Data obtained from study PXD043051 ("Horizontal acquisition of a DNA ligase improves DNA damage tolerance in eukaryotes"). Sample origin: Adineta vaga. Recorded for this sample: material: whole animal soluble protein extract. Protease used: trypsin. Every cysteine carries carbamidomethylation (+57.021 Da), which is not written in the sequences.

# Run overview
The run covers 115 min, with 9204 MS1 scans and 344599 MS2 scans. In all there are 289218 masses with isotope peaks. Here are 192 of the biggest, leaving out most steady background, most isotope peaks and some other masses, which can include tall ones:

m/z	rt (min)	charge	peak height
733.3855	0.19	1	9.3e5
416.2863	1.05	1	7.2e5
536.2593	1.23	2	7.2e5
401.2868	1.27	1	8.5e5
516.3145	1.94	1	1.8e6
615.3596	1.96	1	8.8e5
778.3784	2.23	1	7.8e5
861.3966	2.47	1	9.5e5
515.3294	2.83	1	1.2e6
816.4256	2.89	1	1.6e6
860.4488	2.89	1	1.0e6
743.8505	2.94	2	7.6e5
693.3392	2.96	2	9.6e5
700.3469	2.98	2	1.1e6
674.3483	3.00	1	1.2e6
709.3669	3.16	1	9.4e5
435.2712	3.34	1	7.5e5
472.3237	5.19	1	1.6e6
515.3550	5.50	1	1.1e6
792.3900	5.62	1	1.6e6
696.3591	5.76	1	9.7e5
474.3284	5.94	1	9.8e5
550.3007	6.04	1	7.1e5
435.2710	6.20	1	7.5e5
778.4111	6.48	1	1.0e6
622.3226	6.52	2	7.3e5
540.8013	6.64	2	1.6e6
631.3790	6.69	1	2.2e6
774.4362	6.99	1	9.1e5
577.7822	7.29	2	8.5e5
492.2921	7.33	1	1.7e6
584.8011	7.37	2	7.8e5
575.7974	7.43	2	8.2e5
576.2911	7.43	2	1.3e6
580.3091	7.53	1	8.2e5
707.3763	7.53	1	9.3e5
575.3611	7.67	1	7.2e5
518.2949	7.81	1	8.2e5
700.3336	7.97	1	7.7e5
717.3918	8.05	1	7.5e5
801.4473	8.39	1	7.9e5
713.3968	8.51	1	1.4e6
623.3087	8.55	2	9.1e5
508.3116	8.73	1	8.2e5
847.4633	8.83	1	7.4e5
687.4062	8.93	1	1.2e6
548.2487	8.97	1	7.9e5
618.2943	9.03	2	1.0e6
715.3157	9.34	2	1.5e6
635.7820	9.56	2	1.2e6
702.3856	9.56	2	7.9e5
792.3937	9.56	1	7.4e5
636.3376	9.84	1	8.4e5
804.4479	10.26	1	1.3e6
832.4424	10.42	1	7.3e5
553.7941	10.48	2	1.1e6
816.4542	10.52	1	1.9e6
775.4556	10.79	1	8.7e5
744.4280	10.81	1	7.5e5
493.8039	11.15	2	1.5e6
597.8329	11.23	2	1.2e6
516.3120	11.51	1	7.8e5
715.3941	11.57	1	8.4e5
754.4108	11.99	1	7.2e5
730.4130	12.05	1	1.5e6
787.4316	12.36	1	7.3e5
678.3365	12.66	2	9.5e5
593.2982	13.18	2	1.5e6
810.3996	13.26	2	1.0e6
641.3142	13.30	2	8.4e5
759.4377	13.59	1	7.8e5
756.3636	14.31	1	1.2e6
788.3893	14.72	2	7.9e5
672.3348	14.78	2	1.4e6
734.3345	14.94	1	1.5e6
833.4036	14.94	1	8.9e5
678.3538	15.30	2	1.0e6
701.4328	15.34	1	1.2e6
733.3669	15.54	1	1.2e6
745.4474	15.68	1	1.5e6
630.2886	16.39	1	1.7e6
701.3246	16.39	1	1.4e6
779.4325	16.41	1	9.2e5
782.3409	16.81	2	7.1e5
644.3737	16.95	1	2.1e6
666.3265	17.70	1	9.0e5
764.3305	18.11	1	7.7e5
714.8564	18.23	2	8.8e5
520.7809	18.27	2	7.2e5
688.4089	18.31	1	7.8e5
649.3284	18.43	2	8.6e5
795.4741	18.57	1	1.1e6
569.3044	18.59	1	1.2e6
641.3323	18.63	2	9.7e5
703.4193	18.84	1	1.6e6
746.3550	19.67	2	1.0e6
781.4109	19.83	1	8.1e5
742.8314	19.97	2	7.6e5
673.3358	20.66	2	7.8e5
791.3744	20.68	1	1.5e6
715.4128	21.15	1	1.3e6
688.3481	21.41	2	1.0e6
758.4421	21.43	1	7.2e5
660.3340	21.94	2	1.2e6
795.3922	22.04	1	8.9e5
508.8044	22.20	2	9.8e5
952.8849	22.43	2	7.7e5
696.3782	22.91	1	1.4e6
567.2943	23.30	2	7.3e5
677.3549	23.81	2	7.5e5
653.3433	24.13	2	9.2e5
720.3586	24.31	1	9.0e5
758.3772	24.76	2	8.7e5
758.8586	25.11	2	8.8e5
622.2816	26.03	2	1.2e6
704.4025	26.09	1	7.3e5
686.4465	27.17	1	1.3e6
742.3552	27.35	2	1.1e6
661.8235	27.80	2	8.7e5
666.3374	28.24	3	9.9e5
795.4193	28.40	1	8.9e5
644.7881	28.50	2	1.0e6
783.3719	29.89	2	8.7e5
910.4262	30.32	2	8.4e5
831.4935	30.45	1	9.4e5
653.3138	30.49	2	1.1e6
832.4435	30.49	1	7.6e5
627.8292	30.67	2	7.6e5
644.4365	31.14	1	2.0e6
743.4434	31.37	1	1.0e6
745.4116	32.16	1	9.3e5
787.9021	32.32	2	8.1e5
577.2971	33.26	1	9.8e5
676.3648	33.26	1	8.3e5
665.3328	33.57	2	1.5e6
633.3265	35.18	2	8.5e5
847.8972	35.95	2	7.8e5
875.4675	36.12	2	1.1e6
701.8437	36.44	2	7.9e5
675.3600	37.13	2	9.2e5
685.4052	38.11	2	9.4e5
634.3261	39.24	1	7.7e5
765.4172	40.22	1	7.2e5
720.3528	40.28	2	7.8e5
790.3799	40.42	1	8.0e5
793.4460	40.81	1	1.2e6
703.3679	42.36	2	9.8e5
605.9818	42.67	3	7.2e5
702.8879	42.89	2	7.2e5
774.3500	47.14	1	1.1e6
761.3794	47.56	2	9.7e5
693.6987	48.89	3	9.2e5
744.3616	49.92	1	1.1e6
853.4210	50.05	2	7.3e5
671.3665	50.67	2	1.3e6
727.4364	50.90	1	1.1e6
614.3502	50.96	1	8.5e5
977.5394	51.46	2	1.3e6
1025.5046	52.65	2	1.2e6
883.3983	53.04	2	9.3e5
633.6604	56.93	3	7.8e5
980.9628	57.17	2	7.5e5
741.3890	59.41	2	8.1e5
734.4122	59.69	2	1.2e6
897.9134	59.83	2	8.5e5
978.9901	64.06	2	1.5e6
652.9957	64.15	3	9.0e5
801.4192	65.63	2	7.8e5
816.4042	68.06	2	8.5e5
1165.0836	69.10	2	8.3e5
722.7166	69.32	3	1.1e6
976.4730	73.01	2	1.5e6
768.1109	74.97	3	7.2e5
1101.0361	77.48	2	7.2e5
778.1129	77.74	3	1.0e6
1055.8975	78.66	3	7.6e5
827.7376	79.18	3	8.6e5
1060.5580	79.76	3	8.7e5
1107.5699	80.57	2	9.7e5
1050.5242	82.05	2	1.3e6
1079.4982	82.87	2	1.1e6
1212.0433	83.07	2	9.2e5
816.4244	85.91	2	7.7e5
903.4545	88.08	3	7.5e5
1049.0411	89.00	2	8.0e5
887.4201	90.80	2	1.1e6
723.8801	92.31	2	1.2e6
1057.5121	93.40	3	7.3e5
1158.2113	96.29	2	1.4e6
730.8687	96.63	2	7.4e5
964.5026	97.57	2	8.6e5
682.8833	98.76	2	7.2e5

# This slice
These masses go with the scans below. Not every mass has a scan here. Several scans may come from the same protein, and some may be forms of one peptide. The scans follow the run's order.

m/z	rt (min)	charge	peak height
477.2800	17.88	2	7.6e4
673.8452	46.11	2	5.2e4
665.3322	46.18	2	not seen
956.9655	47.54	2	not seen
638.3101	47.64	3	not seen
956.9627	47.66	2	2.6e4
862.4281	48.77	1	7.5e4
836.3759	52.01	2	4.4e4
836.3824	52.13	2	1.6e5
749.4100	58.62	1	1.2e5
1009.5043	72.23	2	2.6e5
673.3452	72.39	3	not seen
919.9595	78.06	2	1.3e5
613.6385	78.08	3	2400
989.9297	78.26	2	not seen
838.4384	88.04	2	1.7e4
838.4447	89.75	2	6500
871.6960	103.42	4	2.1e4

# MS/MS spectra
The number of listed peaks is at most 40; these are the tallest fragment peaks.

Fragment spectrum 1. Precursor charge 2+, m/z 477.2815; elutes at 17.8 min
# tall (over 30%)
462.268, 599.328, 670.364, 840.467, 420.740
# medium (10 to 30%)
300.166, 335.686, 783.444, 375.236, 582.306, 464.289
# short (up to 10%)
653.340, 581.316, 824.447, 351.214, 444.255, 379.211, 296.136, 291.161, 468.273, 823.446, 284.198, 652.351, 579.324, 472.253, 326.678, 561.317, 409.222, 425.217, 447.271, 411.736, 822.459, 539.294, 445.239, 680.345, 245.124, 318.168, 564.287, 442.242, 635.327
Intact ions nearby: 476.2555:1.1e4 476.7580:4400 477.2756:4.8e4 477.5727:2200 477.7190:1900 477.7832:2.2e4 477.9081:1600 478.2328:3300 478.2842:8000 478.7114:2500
Candidate: IGLAHSLSR
Reliability: moderate, 80%
Alternatives: IGLAHSISR - very low, 20%
These differ only by I and L, which have the same mass.
Source protein: Nucleolar protein 58 (EDS130_LOCUS23563, A0A814TZ03, Adineta ricciae)
Peak assignments (best match): 462.268 -> y4 | 599.328 -> y5 | 670.364 -> y6 | 840.467 -> y8 | 420.740 -> y8++ | 300.166 -> y5++ | 335.686 -> y6++ | 783.444 -> y7 | 375.236 -> y3 | 582.306 -> y5-NH3 | 653.340 -> y6-NH3 | 581.316 -> y5-H2O | 444.255 -> y4-H2O | 379.211 -> int. GLAH | 296.136 -> int. AHS | 291.161 -> y5-H2O++ | 468.273 -> precursor-H2O++ | 823.446 -> y8-NH3 | 284.198 -> b3 | 652.351 -> y6-H2O | 579.324 -> b6 | 326.678 -> y6-H2O++ | 561.317 -> b6-H2O | 409.222 -> int. LAHS | 425.217 -> int. HSLS | 411.736 -> y8-H2O++ | 822.459 -> y8-H2O | 445.239 -> y4-NH3 | 245.124 -> y2-NH3

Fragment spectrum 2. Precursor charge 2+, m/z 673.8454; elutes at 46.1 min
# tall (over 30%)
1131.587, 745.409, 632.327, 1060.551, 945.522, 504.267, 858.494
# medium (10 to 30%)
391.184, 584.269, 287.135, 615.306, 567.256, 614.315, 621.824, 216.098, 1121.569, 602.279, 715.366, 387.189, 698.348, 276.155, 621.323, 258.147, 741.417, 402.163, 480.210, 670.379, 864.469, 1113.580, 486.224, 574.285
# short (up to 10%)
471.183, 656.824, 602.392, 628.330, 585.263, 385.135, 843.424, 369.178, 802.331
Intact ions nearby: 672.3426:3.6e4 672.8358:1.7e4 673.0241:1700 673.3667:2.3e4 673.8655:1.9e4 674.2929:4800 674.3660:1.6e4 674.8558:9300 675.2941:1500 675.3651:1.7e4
Candidate: SQADSLLQIDEK
Reliability: very high, 99%
Alternatives: nothing close
Source protein: Nucleolar protein 58 (EDS130_LOCUS23563, A0A814TZ03, Adineta ricciae)
Peak assignments: 1131.587 -> y10 | 745.409 -> y6 | 632.327 -> y5 | 1060.551 -> y9 | 945.522 -> y8 | 504.267 -> y4 | 858.494 -> y7 | 391.184 -> y3 | 584.269 -> b6-H2O | 287.135 -> b3 | 615.306 -> y5-NH3 | 614.315 -> y5-H2O | 621.824 -> y11-NH3++ | 216.098 -> b2 | 602.279 -> b6 | 715.366 -> b7 | 387.189 -> int. ADSL | 276.155 -> y2 | 621.323 -> y11-H2O++ | 258.147 -> y2-H2O | 402.163 -> b4 | 1113.580 -> y10-H2O | 574.285 -> a6 | 471.183 -> b5-H2O | 385.135 -> b4-NH3 | 843.424 -> b8

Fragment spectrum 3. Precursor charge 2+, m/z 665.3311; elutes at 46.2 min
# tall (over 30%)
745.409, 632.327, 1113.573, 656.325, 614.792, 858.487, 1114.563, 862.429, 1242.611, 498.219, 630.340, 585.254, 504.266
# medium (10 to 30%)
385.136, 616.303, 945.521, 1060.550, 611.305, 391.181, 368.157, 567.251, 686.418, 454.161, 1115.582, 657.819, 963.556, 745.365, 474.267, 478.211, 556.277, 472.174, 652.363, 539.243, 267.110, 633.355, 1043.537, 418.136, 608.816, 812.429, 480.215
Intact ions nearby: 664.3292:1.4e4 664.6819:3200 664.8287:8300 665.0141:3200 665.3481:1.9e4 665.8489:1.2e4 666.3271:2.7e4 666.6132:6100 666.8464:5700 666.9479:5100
Candidate: SQ(-17.03)ADSLLQIDEK
Reliability: very low, 30%
Alternatives: nothing close
Source protein: Nucleolar protein 58 (EDS130_LOCUS23563, A0A814TZ03, Adineta ricciae), if the peptide is right
Peak assignments: 745.409 -> y6 | 632.327 -> y5 | 1113.573 -> y10-H2O | 656.325 -> precursor-H2O++ | 858.487 -> y7 | 1114.563 -> y10-NH3 | 1242.611 -> y11 | 585.254 -> b6 | 504.266 -> y4 | 385.136 -> b4 | 945.521 -> y8 | 1060.550 -> y9 | 391.181 -> y3 | 567.251 -> b6-H2O | 454.161 -> b5-H2O | 472.174 -> b5 | 1043.537 -> y9-NH3

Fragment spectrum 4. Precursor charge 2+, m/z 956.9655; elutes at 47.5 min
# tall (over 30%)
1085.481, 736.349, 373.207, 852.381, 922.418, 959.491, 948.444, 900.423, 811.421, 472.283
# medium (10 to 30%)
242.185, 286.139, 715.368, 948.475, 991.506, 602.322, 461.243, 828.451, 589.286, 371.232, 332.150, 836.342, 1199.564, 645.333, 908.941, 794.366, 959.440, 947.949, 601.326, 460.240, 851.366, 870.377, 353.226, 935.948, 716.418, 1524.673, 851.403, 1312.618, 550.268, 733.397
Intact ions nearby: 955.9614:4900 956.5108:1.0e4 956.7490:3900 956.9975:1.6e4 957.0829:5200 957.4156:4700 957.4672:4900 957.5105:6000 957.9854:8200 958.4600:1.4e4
Candidate: LKETQ(+0.98)NLYADFESPEK
Reliability: very high, 98%
Alternatives: nothing close
Source protein: Nucleolar protein 58 (EDS130_LOCUS23563, A0A814TZ03, Adineta ricciae)
Peak assignments: 1085.481 -> y9 | 736.349 -> y6 | 373.207 -> y3 | 922.418 -> y8 | 948.444 -> precursor-NH3++ | 900.423 -> y15++ | 811.421 -> b7-NH3 | 472.283 -> b4 | 242.185 -> b2 | 715.368 -> b6 | 991.506 -> b8 | 828.451 -> b7 | 589.286 -> y5 | 371.232 -> b3 | 947.949 -> precursor-H2O++ | 601.326 -> b5 | 460.240 -> y4 | 851.366 -> y7 | 1524.673 -> y13-H2O | 1312.618 -> y11

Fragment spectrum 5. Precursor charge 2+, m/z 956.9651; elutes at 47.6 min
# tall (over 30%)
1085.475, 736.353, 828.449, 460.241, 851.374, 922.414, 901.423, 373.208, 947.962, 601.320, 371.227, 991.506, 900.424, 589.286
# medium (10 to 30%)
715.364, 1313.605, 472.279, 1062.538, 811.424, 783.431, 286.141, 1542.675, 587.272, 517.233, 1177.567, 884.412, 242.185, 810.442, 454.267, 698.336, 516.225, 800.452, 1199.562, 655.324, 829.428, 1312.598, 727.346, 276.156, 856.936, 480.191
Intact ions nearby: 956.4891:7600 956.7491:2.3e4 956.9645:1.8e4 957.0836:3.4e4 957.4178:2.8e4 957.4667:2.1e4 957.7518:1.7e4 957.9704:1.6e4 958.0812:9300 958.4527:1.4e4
Same precursor as scan 4 and at about the same time. Shared peaks include that scan's y4, y5, y6, y7, y8, y9, y11 and y15++.
Candidate: LKETQ(+0.98)NLYADFESPEK
Reliability: high, 95%
Alternatives: LKETQN(+0.98)LYADFESPEK - very low, 5%
The site of the modification is ambiguous.
Source protein: Nucleolar protein 58 (EDS130_LOCUS23563, A0A814TZ03, Adineta ricciae)
Peak assignments (best match): 1085.475 -> y9 | 736.353 -> y6 | 828.449 -> b7 | 460.241 -> y4 | 851.374 -> y7 | 922.414 -> y8 | 373.208 -> y3 | 947.962 -> precursor-H2O++ | 601.320 -> b5 | 371.227 -> b3 | 991.506 -> b8 | 900.424 -> y15++ | 589.286 -> y5 | 715.364 -> b6 | 472.279 -> b4 | 1062.538 -> b9 | 811.424 -> b7-NH3 | 1542.675 -> y13 | 1177.567 -> b10 | 242.185 -> b2 | 810.442 -> b7-H2O | 454.267 -> b4-H2O | 698.336 -> b6-NH3 | 800.452 -> a7 | 1312.598 -> y11 | 727.346 -> b12++ | 276.156 -> y2

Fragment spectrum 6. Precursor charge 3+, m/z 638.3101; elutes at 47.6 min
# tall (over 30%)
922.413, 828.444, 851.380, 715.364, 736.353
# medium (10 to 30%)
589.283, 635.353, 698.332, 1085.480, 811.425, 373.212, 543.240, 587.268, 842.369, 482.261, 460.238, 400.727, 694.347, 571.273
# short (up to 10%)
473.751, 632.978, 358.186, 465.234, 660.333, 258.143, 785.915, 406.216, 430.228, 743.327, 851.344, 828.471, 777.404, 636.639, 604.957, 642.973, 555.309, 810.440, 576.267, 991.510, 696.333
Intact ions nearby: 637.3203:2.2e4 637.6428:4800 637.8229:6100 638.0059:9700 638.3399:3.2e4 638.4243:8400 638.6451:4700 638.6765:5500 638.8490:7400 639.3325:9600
Same neutral mass as scan 5, in a different charge state and at about the same time. A modification may sit on another residue here, which would move the fragments between the two sites. Shared peaks include that scan's b8, y3, y4, y5, y6, y7, y8 and y9.
Candidate: LKETQN(+0.98)LYADFESPEK
Reliability: low, 60%
Alternatives: LKETQ(+0.98)NLYADFESPEK - very low, 35%
The site of the modification is ambiguous.
Source protein: Nucleolar protein 58 (EDS130_LOCUS23563, A0A814TZ03, Adineta ricciae)
Peak assignments (best match): 922.413 -> y8 | 828.444 -> b7 | 851.380 -> y7 | 715.364 -> b6 | 736.353 -> y6 | 589.283 -> y5 | 698.332 -> b6-NH3 | 1085.480 -> y9 | 811.425 -> b7-NH3 | 373.212 -> y3 | 543.240 -> y9++ | 460.238 -> y4 | 571.273 -> y5-H2O | 358.186 -> b6++ | 258.143 -> y2-H2O | 406.216 -> b7-NH3++ | 810.440 -> b7-H2O | 991.510 -> b8

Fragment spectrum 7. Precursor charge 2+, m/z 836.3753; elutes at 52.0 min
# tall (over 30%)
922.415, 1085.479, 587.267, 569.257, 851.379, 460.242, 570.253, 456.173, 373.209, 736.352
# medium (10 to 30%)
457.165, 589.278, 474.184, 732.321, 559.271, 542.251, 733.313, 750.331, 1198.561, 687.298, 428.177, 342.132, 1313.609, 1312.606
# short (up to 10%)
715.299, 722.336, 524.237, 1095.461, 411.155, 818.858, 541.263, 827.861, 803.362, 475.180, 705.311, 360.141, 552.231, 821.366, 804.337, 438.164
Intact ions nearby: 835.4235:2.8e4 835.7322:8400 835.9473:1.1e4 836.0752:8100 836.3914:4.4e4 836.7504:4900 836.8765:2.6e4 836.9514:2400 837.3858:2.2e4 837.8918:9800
Against scan 5, the neutral mass is about 241.18 Da lighter. Shared peaks include scan 5's y3, y4, y5, y6, y7, y8, y9 and y11. Moved by the same mass: that scan's b5 to 360.141 (b3 here), b6 to 474.184 (b4 here), b7 to 587.267 (b5 here), b8 to 750.331 (b6 here), b9 to 821.366 (b7 here).
Candidate: ETQ(+0.98)NLYADFESPEK
Reliability: high, 90%
Alternatives: nothing close
Source protein: Nucleolar protein 58 (EDS130_LOCUS23563, A0A814TZ03, Adineta ricciae)
Peak assignments: 922.415 -> y8 | 1085.479 -> y9 | 587.267 -> b5 | 569.257 -> b5-H2O | 851.379 -> y7 | 460.242 -> y4 | 456.173 -> b4-H2O | 373.209 -> y3 | 736.352 -> y6 | 589.278 -> y5 | 474.184 -> b4 | 732.321 -> b6-H2O | 559.271 -> a5 | 750.331 -> b6 | 1198.561 -> y10 | 342.132 -> b3-H2O | 1313.609 -> y11 M+1 | 1312.606 -> y11 | 722.336 -> a6 | 827.861 -> precursor-NH3++ | 803.362 -> b7-H2O | 360.141 -> b3 | 821.366 -> b7 | 804.337 -> b7-NH3

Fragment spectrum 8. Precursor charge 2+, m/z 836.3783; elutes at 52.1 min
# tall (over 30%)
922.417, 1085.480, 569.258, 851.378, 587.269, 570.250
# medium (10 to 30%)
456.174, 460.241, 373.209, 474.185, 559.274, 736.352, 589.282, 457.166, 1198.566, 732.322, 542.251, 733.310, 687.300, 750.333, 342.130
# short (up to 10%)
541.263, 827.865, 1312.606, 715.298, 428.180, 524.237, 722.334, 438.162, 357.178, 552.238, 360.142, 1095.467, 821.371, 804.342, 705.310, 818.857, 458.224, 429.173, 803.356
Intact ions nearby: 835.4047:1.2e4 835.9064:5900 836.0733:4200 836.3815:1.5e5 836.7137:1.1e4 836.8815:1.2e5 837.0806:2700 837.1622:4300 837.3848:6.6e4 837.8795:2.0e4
Same precursor as scan 7 and at about the same time. Shared peaks include scan 7's y4, y5, y6, y7, y8, y9, y10 and y11.
Candidate: ETQ(+0.98)NLYADFESPEK
Reliability: high, 90%
Alternatives: nothing close
Source protein: Nucleolar protein 58 (EDS130_LOCUS23563, A0A814TZ03, Adineta ricciae)
Peak assignments: 922.417 -> y8 | 1085.480 -> y9 | 569.258 -> b5-H2O | 851.378 -> y7 | 587.269 -> b5 | 456.174 -> b4-H2O | 460.241 -> y4 | 373.209 -> y3 | 474.185 -> b4 | 559.274 -> a5 | 736.352 -> y6 | 589.282 -> y5 | 1198.566 -> y10 | 732.322 -> b6-H2O | 733.310 -> b6-NH3 | 750.333 -> b6 | 342.130 -> b3-H2O | 827.865 -> precursor-NH3++ | 1312.606 -> y11 | 722.334 -> a6 | 357.178 -> int. Q(+0.98)NL | 360.142 -> b3 | 821.371 -> b7 | 804.342 -> b7-NH3 | 458.224 -> int. TQ(+0.98)NL | 803.356 -> b7-H2O

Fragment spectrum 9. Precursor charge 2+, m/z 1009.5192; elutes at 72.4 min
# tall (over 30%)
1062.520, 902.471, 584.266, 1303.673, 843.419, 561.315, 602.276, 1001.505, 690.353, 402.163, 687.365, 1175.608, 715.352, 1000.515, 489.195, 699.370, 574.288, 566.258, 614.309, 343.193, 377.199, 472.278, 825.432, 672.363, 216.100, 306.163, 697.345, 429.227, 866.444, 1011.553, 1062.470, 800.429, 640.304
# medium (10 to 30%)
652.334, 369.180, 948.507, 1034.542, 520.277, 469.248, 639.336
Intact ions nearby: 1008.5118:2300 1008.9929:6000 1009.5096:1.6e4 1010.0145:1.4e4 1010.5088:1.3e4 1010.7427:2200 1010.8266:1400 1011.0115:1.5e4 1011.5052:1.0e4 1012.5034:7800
Compared with scan 2, this peptide measures about 671.35 Da heavier. The peaks in common include scan 2's b2, b4, b6, b7 and b8. Moved by the same mass: scan 2's y3 to 1062.520 (y9 here), y4 to 1175.608 (y10 here), y5 to 1303.673 (y11 here).
Candidate: SQADSLLQIDEKELAAMR
Reliability: very high, 99%
Alternatives: nothing close
Source protein: Nucleolar protein 58 (EDS130_LOCUS23563, A0A814TZ03, Adineta ricciae)
Peak assignments: 1062.520 -> y9 | 584.266 -> b6-H2O | 1303.673 -> y11 | 843.419 -> b8 | 561.315 -> y5 | 602.276 -> b6 | 690.353 -> y6 | 402.163 -> b4 | 687.365 -> a7 | 1175.608 -> y10 | 715.352 -> b7 | 1000.515 -> precursor-H2O++ | 489.195 -> b5 | 377.199 -> y3 | 672.363 -> y6-H2O | 216.100 -> b2 | 306.163 -> y2 | 697.345 -> b7-H2O | 866.444 -> y15++ | 800.429 -> y7-H2O | 652.334 -> y11++

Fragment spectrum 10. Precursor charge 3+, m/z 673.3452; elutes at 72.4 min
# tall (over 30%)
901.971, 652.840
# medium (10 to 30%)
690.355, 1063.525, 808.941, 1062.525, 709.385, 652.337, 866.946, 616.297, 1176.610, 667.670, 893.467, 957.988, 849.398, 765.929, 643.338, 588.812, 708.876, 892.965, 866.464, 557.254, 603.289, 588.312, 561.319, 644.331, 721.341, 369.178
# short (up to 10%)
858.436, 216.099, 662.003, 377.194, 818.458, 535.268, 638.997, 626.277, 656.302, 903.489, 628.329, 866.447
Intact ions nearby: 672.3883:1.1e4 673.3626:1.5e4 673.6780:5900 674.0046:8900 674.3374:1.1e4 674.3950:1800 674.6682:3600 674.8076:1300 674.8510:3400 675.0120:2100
Same neutral mass as scan 9, at another charge and at about the same time. The peaks in common include scan 9's b2, y3, y5, y6, y9, y11++ and y15++.
Candidate: SQADSLLQIDEKELAAMR
Reliability: very high, 99%
Alternatives: nothing close
Source protein: Nucleolar protein 58 (EDS130_LOCUS23563, A0A814TZ03, Adineta ricciae)
Peak assignments: 901.971 -> y16++ | 690.355 -> y6 | 1063.525 -> y9 M+1 | 808.941 -> y14++ | 1062.525 -> y9 | 652.337 -> y11++ | 667.670 -> precursor-NH3+++ | 893.467 -> y16-NH3++ | 643.338 -> y11-H2O++ | 588.812 -> y10++ M+1 | 708.876 -> y12++ | 892.965 -> y16-H2O++ | 588.312 -> y10++ | 561.319 -> y5 | 644.331 -> y17+++ | 216.099 -> b2 | 377.194 -> y3 | 818.458 -> y7 | 866.447 -> y15++

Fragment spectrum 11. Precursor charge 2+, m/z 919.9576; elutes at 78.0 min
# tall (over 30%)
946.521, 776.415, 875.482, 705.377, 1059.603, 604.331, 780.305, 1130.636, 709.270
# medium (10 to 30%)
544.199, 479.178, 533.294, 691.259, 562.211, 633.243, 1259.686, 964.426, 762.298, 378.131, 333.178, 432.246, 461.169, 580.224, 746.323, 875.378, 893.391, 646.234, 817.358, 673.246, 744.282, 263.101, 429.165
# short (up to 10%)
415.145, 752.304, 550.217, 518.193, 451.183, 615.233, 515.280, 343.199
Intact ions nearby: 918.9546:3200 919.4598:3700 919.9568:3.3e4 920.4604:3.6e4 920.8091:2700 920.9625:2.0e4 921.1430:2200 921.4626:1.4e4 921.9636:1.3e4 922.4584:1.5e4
Candidate: FDDTTQ(+0.98)ALAAVTATVEGK
Reliability: high, 95%
Alternatives: nothing close
Source protein: a variant or close relative of Nucleolar protein 58 (EDS130_LOCUS23563, A0A814TZ03, Adineta ricciae)
Peak assignments: 946.521 -> y10 | 875.482 -> y9 | 705.377 -> y7 | 1059.603 -> y11 | 604.331 -> y6 | 780.305 -> b7 | 1130.636 -> y12 | 709.270 -> b6 | 479.178 -> b4 | 533.294 -> y5 | 691.259 -> b6-H2O | 562.211 -> b5-H2O | 1259.686 -> y13 | 964.426 -> b9 | 762.298 -> b7-H2O | 378.131 -> b3 | 333.178 -> y3 | 432.246 -> y4 | 461.169 -> b4-H2O | 580.224 -> b5 | 875.378 -> b8-H2O | 893.391 -> b8 | 263.101 -> b2 | 451.183 -> a4 | 515.280 -> y5-H2O | 343.199 -> int. AAVT

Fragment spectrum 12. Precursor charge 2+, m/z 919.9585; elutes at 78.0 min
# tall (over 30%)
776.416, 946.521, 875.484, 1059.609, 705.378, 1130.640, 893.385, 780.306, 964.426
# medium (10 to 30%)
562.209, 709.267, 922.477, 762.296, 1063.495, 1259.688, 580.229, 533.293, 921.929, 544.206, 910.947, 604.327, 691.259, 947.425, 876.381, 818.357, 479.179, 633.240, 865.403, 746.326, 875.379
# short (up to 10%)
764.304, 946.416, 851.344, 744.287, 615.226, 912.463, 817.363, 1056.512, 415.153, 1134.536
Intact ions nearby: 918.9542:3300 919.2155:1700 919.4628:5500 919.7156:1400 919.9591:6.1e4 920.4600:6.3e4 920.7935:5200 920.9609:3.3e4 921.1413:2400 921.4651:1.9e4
Same precursor as scan 11 and at about the same time. Recurring here: scan 11's y5, y6, y7, y9, y10, y11, y12 and y13.
Candidate: FDDTTQ(+0.98)ALAAVTATVEGK
Reliability: moderate, 80%
Alternatives: FDDTTQ(+0.98)ALAVATATVEGK - very low, 20%
Two adjacent residues could be the other way round.
Source protein: a variant or close relative of Nucleolar protein 58 (EDS130_LOCUS23563, A0A814TZ03, Adineta ricciae), if the peptide is right
Peak assignments (best match): 946.521 -> y10 | 875.484 -> y9 | 1059.609 -> y11 | 705.378 -> y7 | 1130.640 -> y12 | 893.385 -> b8 | 780.306 -> b7 | 964.426 -> b9 | 562.209 -> b5-H2O | 709.267 -> b6 | 762.296 -> b7-H2O | 1259.688 -> y13 | 580.229 -> b5 | 533.293 -> y5 | 910.947 -> precursor-H2O++ | 604.327 -> y6 | 691.259 -> b6-H2O | 876.381 -> b8-H2O M+1 | 479.179 -> b4 | 875.379 -> b8-H2O | 946.416 -> b9-H2O | 1134.536 -> b11

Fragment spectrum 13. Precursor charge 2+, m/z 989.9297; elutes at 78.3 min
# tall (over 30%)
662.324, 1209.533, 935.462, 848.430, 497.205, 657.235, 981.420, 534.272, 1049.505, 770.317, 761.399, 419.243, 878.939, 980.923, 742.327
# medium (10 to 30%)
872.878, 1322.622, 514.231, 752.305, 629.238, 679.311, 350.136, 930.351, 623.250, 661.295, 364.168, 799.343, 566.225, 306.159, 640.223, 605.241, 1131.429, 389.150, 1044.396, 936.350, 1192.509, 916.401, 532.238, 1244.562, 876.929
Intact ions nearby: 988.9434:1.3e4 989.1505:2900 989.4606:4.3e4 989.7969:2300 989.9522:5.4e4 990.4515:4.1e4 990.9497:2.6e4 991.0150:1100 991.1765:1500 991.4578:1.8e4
Candidate: FSFDCICNSSVQDLMR
Reliability: very high, 99%
Alternatives: nothing close
Source protein: Nucleolar protein 58 (EDS130_LOCUS23563, A0A814TZ03, Adineta ricciae)
Peak assignments: 662.324 -> y5 | 1209.533 -> y10 | 935.462 -> y8 | 848.430 -> y7 | 497.205 -> b4 | 657.235 -> b5 | 981.420 -> precursor-NH3++ | 534.272 -> y4 | 1049.505 -> y9 | 770.317 -> b6 | 761.399 -> y6 | 419.243 -> y3 | 980.923 -> precursor-H2O++ | 742.327 -> a6 | 872.878 -> y14++ | 1322.622 -> y11 | 752.305 -> b6-H2O | 629.238 -> a5 | 350.136 -> int. SFD | 930.351 -> b7 | 364.168 -> b3-H2O | 799.343 -> y13++ | 306.159 -> y2 | 1131.429 -> b9 | 389.150 -> int. DCI | 1044.396 -> b8 | 1192.509 -> y10-NH3 | 916.401 -> y15++

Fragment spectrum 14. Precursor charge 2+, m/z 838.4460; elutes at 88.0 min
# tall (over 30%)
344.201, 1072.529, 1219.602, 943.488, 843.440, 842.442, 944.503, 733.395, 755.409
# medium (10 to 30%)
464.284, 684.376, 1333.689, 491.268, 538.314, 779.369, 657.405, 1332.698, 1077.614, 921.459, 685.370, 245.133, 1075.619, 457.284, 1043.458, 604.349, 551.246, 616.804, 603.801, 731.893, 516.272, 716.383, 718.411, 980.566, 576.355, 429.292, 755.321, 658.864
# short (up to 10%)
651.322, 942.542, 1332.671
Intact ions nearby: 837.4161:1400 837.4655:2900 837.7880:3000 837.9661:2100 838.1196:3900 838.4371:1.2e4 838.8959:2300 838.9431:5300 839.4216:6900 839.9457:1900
Candidate: MLVLFETSAGYAVFK
Reliability: very high, 99%
Alternatives: nothing close
Source protein: Nucleolar protein 58 (EDS130_LOCUS23563, A0A814TZ03, Adineta ricciae)
Peak assignments: 344.201 -> b3 | 1072.529 -> y10 | 1219.602 -> y11 | 943.488 -> y9 | 843.440 -> y8 M+1 | 842.442 -> y8 | 733.395 -> b6 | 755.409 -> y7 | 464.284 -> y4 | 684.376 -> y6 | 245.133 -> b2 | 457.284 -> b4 | 604.349 -> b5 | 716.383 -> y13++ | 576.355 -> a5 | 429.292 -> a4 | 1332.671 -> y12

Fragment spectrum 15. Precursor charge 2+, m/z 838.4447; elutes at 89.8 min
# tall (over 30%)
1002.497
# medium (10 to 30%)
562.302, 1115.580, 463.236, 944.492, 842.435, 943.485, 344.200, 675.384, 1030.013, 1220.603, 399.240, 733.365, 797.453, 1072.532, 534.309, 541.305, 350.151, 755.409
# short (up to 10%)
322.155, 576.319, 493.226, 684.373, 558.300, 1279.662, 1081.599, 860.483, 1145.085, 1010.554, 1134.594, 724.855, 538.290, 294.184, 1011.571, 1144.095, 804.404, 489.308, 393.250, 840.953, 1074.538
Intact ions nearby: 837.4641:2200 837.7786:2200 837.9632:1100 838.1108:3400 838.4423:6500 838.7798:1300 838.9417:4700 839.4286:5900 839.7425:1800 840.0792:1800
Same precursor as scan 14, but 2 min later. Shared peaks include that scan's b3, y6, y7, y8, y9 and y10.
Candidate: MLVLFETSAGYAVFK
Reliability: very high, 99%
Alternatives: nothing close
Source protein: Nucleolar protein 58 (EDS130_LOCUS23563, A0A814TZ03, Adineta ricciae)
Peak assignments: 463.236 -> y9-H2O++ | 944.492 -> y9 M+1 | 842.435 -> y8 | 943.485 -> y9 | 344.200 -> b3 | 1072.532 -> y10 | 755.409 -> y7 | 684.373 -> y6 | 294.184 -> y2 | 393.250 -> y3

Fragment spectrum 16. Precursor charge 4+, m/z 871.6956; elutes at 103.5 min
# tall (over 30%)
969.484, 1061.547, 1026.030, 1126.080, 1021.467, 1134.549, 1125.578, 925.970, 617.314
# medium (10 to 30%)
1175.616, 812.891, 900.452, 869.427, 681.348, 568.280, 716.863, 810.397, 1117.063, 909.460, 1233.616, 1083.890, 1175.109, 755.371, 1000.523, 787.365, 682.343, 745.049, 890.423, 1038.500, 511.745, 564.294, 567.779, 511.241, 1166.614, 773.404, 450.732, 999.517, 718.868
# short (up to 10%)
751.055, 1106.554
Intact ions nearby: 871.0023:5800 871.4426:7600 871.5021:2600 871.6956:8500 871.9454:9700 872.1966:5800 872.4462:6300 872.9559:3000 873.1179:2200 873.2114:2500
Candidate: FSPDKVDTMIVQAISLLDDLDKEVNNYIMR as its M+1 isotope
Reliability: very high, 99%
Alternatives: nothing close
Source protein: Nucleolar protein 58 (EDS130_LOCUS23563, A0A814TZ03, Adineta ricciae)
Peak assignments: 969.484 -> y16++ | 1061.547 -> y18++ | 1026.030 -> y17++ | 1126.080 -> y19++ M+1 | 1021.467 -> b9 | 1134.549 -> b10 | 1125.578 -> y19++ | 925.970 -> y15++ | 617.314 -> b11++ | 1175.616 -> y20++ M+1 | 812.891 -> y13++ | 869.427 -> y14++ | 681.348 -> b12++ | 568.280 -> b10++ M+1 | 716.863 -> b13++ | 810.397 -> y6 | 1117.063 -> y19-NH3++ | 909.460 -> y7 | 1233.616 -> b11 | 1175.109 -> y20++ | 755.371 -> y12++ | 890.423 -> b8 | 1038.500 -> y8 | 511.745 -> b9++ M+1 | 564.294 -> y4-H2O | 567.779 -> b10++ | 511.241 -> b9++ | 1166.614 -> y9 | 773.404 -> b14++ | 1106.554 -> a10

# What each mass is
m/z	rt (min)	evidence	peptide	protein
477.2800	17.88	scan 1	IGLAHSLSR (I or L uncertain)	Nucleolar protein 58 (A0A814TZ03)
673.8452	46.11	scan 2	SQADSLLQIDEK	Nucleolar protein 58 (A0A814TZ03)
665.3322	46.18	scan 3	SQ(-17.03)ADSLLQIDEK (only a guess)	Nucleolar protein 58 (A0A814TZ03), if the peptide is right
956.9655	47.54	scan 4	LKETQ(+0.98)NLYADFESPEK	Nucleolar protein 58 (A0A814TZ03)
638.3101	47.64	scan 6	LKETQN(+0.98)LYADFESPEK (site uncertain)	Nucleolar protein 58 (A0A814TZ03)
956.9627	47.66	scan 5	LKETQ(+0.98)NLYADFESPEK (site uncertain)	Nucleolar protein 58 (A0A814TZ03)
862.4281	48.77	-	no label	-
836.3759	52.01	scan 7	ETQ(+0.98)NLYADFESPEK	Nucleolar protein 58 (A0A814TZ03)
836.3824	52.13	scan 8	ETQ(+0.98)NLYADFESPEK	Nucleolar protein 58 (A0A814TZ03)
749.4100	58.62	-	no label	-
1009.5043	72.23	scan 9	SQADSLLQIDEKELAAMR	Nucleolar protein 58 (A0A814TZ03)
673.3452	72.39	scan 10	SQADSLLQIDEKELAAMR	Nucleolar protein 58 (A0A814TZ03)
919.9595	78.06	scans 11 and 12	FDDTTQ(+0.98)ALAAVTATVEGK	a variant or close relative of Nucleolar protein 58 (A0A814TZ03)
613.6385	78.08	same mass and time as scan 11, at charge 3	FDDTTQ(+0.98)ALAAVTATVEGK	a variant or close relative of Nucleolar protein 58 (A0A814TZ03)
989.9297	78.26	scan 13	FSFDCICNSSVQDLMR	Nucleolar protein 58 (A0A814TZ03)
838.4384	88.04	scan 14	MLVLFETSAGYAVFK	Nucleolar protein 58 (A0A814TZ03)
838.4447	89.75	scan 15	MLVLFETSAGYAVFK	Nucleolar protein 58 (A0A814TZ03)
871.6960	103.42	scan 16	FSPDKVDTMIVQAISLLDDLDKEVNNYIMR as its M+1 isotope	Nucleolar protein 58 (A0A814TZ03)

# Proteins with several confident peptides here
- Scans 1, 2, 4, 5, 6, 7, 8, 9, 10, 11, 13, 14, 15 and 16: 9 peptides of Nucleolar protein 58 (EDS130_LOCUS23563, A0A814TZ03, Adineta ricciae) or of its close relatives. Scans 3 and 12 may belong here too.